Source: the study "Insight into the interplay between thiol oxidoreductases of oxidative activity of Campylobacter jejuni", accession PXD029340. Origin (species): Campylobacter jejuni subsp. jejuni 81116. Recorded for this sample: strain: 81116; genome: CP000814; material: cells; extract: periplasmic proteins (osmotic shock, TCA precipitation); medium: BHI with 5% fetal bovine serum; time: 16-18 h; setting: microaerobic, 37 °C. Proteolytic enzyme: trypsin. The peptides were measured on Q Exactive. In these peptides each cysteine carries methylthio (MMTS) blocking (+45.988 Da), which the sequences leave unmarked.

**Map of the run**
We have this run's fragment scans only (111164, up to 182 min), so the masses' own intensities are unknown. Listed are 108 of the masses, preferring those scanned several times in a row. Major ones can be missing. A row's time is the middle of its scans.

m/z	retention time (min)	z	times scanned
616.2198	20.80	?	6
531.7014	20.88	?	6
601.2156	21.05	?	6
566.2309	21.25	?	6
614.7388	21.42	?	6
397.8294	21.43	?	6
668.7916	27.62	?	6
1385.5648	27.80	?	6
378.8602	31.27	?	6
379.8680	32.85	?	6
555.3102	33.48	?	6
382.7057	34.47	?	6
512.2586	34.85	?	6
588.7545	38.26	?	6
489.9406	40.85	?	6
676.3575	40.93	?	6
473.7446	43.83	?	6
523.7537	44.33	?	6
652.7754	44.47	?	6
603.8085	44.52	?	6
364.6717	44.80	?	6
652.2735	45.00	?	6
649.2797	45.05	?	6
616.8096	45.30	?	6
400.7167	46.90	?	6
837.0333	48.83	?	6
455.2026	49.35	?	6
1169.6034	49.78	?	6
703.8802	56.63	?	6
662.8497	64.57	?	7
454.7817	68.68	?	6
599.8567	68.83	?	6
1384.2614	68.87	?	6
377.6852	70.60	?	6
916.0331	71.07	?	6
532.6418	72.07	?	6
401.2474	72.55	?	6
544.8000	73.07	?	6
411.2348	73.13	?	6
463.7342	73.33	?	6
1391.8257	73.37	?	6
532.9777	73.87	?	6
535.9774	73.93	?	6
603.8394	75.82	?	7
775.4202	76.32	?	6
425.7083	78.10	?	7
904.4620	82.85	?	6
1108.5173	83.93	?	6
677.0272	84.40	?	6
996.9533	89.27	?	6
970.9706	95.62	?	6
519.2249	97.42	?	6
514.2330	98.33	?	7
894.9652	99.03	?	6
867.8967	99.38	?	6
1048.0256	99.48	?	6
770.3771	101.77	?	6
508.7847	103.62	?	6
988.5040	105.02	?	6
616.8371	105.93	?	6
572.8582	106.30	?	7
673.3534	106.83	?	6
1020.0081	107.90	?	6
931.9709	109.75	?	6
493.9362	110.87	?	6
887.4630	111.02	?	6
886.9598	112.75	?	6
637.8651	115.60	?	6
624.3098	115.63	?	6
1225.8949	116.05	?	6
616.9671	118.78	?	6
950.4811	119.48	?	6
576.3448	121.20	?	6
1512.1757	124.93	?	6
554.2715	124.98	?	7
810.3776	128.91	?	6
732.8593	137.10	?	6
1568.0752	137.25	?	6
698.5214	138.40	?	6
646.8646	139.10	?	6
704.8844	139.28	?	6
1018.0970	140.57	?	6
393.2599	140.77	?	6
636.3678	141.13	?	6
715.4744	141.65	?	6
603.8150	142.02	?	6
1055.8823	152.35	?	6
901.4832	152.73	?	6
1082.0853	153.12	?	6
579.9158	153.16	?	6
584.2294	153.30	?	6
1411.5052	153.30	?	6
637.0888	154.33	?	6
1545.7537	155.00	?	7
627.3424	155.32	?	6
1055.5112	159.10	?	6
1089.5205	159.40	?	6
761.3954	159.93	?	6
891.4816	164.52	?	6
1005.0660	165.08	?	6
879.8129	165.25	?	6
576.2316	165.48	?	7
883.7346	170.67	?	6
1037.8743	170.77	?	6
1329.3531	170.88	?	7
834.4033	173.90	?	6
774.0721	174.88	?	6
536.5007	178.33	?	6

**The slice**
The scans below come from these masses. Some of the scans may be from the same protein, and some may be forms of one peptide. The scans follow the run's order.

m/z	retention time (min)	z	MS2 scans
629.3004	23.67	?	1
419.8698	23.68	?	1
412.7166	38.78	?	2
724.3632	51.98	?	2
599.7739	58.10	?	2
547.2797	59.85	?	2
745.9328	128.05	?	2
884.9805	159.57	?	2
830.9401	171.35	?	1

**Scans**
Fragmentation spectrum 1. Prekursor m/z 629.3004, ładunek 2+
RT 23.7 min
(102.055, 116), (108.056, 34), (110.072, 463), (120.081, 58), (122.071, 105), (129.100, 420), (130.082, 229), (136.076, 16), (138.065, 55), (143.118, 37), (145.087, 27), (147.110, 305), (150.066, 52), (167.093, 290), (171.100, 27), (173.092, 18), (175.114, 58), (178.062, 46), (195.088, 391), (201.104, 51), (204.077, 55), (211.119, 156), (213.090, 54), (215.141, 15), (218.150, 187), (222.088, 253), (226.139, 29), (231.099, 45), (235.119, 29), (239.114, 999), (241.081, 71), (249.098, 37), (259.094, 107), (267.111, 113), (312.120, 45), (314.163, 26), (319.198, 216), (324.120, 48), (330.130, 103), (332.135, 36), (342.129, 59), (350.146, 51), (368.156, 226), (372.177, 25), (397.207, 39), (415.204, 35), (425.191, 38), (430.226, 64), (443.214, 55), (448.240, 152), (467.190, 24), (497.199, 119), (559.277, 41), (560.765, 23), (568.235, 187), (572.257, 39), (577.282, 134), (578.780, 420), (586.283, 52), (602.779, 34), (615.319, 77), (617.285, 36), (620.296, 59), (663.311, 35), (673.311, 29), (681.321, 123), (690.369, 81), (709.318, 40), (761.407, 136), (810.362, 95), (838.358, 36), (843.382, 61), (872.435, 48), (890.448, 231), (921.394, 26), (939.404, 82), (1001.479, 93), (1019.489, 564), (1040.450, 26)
Call: THEEAIEETAK, probability 99%
From: Phosphoribosylamine--glycine ligase (purD, Q9PN47)
Interpreted peaks: 102.06 (imm. E) | 110.07 (imm. H) | 147.11 (y1) | 173.09 (int. TA) | 211.12 (a2) | 218.15 (y2) | 231.10 (int. ET) | 239.11 (b2) | 241.08 (int. EE-H2O) | 249.10 (int. HE-H2O) | 259.09 (int. EE) | 267.11 (int. HE) | 312.12 (int. EEA-H2O) | 319.20 (y3) | 330.13 (int. EEA) | 350.15 (b3-H2O) | 368.16 (b3) | 372.18 (int. IEE) | 430.23 (y4-H2O) | 443.21 (int. EEAI) | 448.24 (y4) | 467.19 (int. HEEA) | 497.20 (b4) | 559.28 (y5-H2O) | 568.24 (b5) | 577.28 (y5) | 578.78 (y10^2) | 620.30 (parent-H2O^2) | 663.31 (b6-H2O) | 681.32 (b6) | 690.37 (y6) | 761.41 (y7) | 810.36 (b7) | 872.44 (y8-H2O) | 890.45 (y8) | 921.39 (b8-H2O) | 939.40 (b8) | 1001.48 (y9-H2O) | 1019.49 (y9) | 1040.45 (b9)

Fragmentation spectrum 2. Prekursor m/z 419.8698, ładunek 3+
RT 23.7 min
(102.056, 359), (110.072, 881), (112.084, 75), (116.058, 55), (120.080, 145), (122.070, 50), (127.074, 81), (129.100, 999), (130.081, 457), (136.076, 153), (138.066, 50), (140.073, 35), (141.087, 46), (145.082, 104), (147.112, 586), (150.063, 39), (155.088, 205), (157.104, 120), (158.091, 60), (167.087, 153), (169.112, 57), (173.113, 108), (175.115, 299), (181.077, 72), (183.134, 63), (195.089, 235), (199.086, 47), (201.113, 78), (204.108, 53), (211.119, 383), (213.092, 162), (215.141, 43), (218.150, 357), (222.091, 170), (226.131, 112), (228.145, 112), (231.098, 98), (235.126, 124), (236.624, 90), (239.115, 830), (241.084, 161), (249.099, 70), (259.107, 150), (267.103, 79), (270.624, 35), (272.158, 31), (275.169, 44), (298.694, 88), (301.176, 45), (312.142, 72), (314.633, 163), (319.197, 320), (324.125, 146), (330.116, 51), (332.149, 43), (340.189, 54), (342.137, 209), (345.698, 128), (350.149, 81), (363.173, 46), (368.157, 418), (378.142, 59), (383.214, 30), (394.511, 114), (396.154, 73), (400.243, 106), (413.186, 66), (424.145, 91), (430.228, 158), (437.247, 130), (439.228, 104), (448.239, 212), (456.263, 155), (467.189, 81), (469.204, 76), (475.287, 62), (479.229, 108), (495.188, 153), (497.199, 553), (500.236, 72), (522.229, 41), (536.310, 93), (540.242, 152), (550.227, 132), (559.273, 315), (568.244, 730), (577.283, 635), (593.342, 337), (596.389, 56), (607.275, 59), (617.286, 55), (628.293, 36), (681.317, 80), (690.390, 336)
The same neutral mass as scan 1, at another charge and at about the same time. The peaks in common include that scan's b4, b5, b6, y1, y2, y3, y4 and y5.
Call: THEEAIEETAK, probability 99%
From: Phosphoribosylamine--glycine ligase (purD, Q9PN47)
Interpreted peaks: 102.06 (imm. E) | 110.07 (imm. H) | 147.11 (y1) | 211.12 (a2) | 218.15 (y2) | 231.10 (int. ET) | 239.12 (b2) | 249.10 (b4^2) | 319.20 (y3) | 350.15 (b3-H2O) | 368.16 (b3) | 378.14 (int. HEE-H2O) | 396.15 (int. HEE) | 430.23 (y4-H2O) | 448.24 (y4) | 467.19 (int. HEEA) | 469.20 (a4) | 497.20 (b4) | 540.24 (a5) | 550.23 (b5-H2O) | 559.27 (y5-H2O) | 568.24 (b5) | 577.28 (y5) | 681.32 (b6)

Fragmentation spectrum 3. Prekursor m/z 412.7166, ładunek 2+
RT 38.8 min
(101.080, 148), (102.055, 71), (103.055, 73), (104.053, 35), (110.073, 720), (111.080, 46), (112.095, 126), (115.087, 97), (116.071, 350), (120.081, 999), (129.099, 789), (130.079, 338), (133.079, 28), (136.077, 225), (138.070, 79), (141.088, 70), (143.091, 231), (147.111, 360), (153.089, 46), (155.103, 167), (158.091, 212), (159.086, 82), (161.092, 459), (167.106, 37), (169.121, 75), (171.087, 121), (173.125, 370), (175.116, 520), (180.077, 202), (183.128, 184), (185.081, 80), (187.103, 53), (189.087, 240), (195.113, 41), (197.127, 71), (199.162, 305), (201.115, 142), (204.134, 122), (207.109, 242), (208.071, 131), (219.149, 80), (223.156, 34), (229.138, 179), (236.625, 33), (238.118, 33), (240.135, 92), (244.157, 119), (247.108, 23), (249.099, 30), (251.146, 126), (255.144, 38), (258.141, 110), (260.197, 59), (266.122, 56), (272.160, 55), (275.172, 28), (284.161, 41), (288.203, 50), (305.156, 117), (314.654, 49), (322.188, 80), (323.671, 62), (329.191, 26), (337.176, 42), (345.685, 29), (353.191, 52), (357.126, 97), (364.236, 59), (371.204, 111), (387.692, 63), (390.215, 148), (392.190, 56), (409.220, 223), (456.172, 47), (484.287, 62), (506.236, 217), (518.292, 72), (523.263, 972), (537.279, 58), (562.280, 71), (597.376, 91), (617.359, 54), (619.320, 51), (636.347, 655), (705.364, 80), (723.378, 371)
Call: TSINSFR, probability 99%
From: 2-dehydro-3-deoxyphosphooctonate aldolase (kdsA, A8FKH1)
Interpreted peaks: 120.08 (imm. F) | 158.09 (y1-NH3) | 161.09 (a2) | 189.09 (b2) | 284.16 (b3-H2O) | 322.19 (y2) | 353.19 (y6-H2O^2) | 392.19 (y3-NH3) | 409.22 (y3) | 506.24 (y4-NH3) | 523.26 (y4) | 619.32 (y5-NH3) | 636.35 (y5) | 705.36 (y6-H2O) | 723.38 (y6)

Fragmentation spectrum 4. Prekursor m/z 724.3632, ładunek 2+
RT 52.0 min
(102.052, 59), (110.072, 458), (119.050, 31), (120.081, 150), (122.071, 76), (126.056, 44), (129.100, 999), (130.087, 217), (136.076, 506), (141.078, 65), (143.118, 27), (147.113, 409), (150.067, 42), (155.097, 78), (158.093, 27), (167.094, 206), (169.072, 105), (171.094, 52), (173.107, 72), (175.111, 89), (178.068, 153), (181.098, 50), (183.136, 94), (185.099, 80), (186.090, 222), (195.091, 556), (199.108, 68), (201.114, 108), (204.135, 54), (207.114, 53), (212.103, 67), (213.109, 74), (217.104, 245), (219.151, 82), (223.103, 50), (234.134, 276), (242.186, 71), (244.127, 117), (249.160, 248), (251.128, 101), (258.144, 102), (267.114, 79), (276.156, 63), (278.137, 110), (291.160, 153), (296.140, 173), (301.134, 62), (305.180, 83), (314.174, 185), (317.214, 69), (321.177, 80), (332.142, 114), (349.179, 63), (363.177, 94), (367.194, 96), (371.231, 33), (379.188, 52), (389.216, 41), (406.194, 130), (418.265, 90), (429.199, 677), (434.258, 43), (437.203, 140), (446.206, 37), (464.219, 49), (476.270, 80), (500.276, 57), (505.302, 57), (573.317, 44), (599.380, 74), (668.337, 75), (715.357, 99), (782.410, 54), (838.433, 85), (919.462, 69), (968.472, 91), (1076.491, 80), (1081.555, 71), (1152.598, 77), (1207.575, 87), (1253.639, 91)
Call: GHTALNEGYSLASK, probability 99%
From: DUF1882 domain-containing protein (F1N62_06480, A0A5Z1PRE4)
Interpreted peaks: 110.07 (imm. H) | 130.09 (y1-NH3) | 136.08 (imm. Y) | 147.11 (y1) | 167.09 (a2) | 195.09 (b2) | 296.14 (b3) | 305.18 (y3) | 418.27 (y4) | 505.30 (y5) | 715.36 (parent-H2O^2) | 968.47 (y9) | 1081.56 (y10) | 1152.60 (y11) | 1253.64 (y12)

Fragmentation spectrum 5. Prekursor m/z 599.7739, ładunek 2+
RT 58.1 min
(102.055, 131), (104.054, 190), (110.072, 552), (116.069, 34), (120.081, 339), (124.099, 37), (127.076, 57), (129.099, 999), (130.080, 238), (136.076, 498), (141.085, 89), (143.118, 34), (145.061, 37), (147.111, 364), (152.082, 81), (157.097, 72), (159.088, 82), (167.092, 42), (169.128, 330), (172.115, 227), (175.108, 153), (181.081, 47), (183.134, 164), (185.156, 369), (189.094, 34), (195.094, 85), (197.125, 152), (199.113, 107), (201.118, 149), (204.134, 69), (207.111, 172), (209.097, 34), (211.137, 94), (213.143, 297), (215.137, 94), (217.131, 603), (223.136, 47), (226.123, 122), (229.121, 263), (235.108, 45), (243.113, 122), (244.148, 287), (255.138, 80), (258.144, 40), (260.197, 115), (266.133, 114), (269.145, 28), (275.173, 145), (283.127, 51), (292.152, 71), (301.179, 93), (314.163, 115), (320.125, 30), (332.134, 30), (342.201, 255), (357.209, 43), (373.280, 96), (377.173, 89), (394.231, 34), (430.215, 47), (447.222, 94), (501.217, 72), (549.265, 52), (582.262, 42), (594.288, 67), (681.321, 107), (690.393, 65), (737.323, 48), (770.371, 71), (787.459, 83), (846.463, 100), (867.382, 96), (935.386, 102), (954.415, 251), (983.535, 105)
Call: MLSGESFGDAGK, probability 99%
From: Phosphoribosylamine--glycine ligase (purD, Q9PN47)
Interpreted peaks: 102.06 (imm. E) | 104.05 (imm. M) | 120.08 (imm. F) | 147.11 (y1) | 204.13 (y2) | 258.14 (y3-NH3) | 275.17 (y3) | 447.22 (y5) | 594.29 (y6) | 681.32 (y7) | 867.38 (y9) | 954.42 (y10)

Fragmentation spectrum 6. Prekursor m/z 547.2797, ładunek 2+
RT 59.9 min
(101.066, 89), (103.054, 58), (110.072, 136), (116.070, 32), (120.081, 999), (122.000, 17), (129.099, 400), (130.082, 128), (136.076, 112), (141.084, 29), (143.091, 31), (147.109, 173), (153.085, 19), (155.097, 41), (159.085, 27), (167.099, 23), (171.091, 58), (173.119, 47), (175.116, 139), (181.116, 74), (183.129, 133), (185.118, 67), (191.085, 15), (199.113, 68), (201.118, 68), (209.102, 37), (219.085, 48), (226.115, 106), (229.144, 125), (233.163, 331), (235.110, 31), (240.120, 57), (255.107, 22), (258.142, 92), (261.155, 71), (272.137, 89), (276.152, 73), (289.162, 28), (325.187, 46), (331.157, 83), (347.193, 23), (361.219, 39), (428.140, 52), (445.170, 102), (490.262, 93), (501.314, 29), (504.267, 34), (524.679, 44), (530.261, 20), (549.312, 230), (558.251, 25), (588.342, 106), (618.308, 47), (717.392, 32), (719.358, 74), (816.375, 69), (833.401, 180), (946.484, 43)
Call: FLNTNDIEK, probability 99%
From: Phosphoribosylamine--glycine ligase (purD, Q9PN47)
Interpreted peaks: 120.08 (imm. F) | 233.16 (a2) | 258.14 (y2-H2O) | 276.15 (y2) | 445.17 (int. NTND) | 504.27 (y4) | 618.31 (y5) | 719.36 (y6) | 816.38 (y7-NH3) | 833.40 (y7) | 946.48 (y8)

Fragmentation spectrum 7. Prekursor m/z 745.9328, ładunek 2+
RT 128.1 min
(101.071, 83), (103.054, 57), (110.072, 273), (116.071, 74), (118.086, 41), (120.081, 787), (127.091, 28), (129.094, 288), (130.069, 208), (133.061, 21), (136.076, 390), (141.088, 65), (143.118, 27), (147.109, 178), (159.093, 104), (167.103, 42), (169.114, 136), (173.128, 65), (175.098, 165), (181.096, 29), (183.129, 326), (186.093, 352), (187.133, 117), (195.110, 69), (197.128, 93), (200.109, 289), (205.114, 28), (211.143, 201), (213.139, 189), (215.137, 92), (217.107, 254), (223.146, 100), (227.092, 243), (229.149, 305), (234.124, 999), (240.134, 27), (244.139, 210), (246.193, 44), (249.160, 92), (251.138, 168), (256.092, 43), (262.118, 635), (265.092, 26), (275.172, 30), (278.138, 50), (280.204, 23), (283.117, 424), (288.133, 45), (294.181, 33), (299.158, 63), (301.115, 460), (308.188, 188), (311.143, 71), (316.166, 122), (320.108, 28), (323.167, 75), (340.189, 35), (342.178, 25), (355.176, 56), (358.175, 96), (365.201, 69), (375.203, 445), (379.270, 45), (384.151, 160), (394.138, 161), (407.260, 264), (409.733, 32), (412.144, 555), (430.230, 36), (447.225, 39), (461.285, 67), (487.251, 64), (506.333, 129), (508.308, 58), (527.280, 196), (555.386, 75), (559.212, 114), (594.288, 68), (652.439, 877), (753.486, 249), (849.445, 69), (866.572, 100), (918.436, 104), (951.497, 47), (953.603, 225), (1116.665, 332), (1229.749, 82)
Call: NFIYSLTPPIVVK, probability 99%
From: Phosphoribosylamine--glycine ligase (purD, Q9PN47)
Interpreted peaks: 120.08 (imm. F) | 136.08 (imm. Y) | 234.12 (a2) | 262.12 (b2) | 358.18 (b3-NH3) | 375.20 (b3) | 506.33 (int. PPIVV) | 555.39 (y5) | 652.44 (y6) | 753.49 (y7) | 866.57 (y8) | 953.60 (y9) | 1116.67 (y10) | 1229.75 (y11)

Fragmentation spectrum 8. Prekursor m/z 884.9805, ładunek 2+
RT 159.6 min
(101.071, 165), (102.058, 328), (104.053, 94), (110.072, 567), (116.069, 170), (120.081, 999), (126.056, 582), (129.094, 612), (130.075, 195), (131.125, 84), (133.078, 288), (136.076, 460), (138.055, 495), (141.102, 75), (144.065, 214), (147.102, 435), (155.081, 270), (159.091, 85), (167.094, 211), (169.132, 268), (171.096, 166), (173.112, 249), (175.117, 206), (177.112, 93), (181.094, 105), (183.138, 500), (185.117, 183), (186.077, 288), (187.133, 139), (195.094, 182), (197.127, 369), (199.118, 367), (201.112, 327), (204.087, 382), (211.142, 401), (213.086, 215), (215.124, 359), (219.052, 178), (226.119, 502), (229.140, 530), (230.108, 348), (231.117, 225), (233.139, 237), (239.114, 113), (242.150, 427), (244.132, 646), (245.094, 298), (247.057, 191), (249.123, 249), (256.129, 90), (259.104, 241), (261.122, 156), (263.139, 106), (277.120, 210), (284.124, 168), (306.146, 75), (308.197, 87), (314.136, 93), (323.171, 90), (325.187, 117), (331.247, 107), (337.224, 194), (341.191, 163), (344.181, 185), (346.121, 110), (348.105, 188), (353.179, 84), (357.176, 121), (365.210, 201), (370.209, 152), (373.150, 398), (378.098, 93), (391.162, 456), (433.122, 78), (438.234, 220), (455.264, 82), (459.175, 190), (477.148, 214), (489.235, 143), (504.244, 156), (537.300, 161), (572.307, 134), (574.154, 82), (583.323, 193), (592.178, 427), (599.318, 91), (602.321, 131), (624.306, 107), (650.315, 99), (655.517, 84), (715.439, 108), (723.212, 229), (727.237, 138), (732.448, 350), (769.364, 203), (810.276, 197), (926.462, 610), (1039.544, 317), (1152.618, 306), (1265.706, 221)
Call: EFNILILPYEVYQK, probability 99%
From: DUF1882 domain-containing protein (F1N62_06480, A0A5Z1PRE4)
Interpreted peaks: 101.07 (imm. Q) | 120.08 (imm. F) | 136.08 (imm. Y) | 249.12 (a2) | 259.10 (b2-H2O) | 277.12 (b2) | 373.15 (b3-H2O) | 391.16 (b3) | 438.23 (y3) | 489.24 (int. PYEV) | 504.24 (b4) | 537.30 (y4) | 599.32 (b5-H2O) | 926.46 (y7) | 1039.54 (y8) | 1152.62 (y9) | 1265.71 (y10)

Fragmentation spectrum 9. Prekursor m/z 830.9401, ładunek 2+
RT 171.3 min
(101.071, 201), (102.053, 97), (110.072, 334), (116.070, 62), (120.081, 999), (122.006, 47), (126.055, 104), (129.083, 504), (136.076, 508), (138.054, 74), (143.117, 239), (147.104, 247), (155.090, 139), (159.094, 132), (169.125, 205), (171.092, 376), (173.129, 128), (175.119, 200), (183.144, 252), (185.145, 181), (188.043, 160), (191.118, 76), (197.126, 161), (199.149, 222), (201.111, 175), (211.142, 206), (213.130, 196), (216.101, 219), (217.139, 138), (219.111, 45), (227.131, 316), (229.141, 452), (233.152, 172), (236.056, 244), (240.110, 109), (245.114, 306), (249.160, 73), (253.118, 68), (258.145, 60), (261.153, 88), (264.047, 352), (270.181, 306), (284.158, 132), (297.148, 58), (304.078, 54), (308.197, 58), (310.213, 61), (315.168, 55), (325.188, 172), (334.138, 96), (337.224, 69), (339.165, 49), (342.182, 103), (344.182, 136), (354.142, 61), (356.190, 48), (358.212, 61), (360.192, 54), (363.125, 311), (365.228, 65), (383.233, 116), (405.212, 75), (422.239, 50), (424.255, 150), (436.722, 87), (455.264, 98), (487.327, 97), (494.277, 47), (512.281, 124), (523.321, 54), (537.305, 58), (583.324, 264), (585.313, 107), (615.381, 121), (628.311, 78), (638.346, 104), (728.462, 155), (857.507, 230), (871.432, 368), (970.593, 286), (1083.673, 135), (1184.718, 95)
Call: NCVNTLLEIQNIIK, probability 90%
From: 2-dehydro-3-deoxyphosphooctonate aldolase (kdsA, A8FKH1)
Interpreted peaks: 101.07 (imm. Q) | 236.06 (a2) | 264.05 (b2) | 487.33 (y4) | 615.38 (y5) | 728.46 (y6) | 857.51 (y7) | 970.59 (y8) | 1083.67 (y9) | 1184.72 (y10)

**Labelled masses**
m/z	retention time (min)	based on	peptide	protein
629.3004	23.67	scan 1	THEEAIEETAK	purD
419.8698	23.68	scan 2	THEEAIEETAK	purD
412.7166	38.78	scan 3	TSINSFR	kdsA
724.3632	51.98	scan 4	GHTALNEGYSLASK	DUF1882 domain-containing protein (A0A5Z1PRE4)
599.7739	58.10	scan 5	MLSGESFGDAGK	purD
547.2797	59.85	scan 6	FLNTNDIEK	purD
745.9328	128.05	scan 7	NFIYSLTPPIVVK	purD
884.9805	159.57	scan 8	EFNILILPYEVYQK	DUF1882 domain-containing protein (A0A5Z1PRE4)
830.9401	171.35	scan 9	NCVNTLLEIQNIIK	kdsA

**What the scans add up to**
- Scans 1, 2, 5, 6 and 7: 4 peptides of Phosphoribosylamine--glycine ligase (purD, Q9PN47). These scans cover residues 118-126, 129-141 and 156-178 of its 416 residues.
- Scans 3 and 9: 2 peptides of 2-dehydro-3-deoxyphosphooctonate aldolase (kdsA, A8FKH1). These scans cover residues 49-55 and 255-268 of its 271 residues.
- Scans 4 and 8: 2 peptides of DUF1882 domain-containing protein (F1N62_06480, A0A5Z1PRE4). These scans cover residues 121-134 and 158-171 of its 181 residues.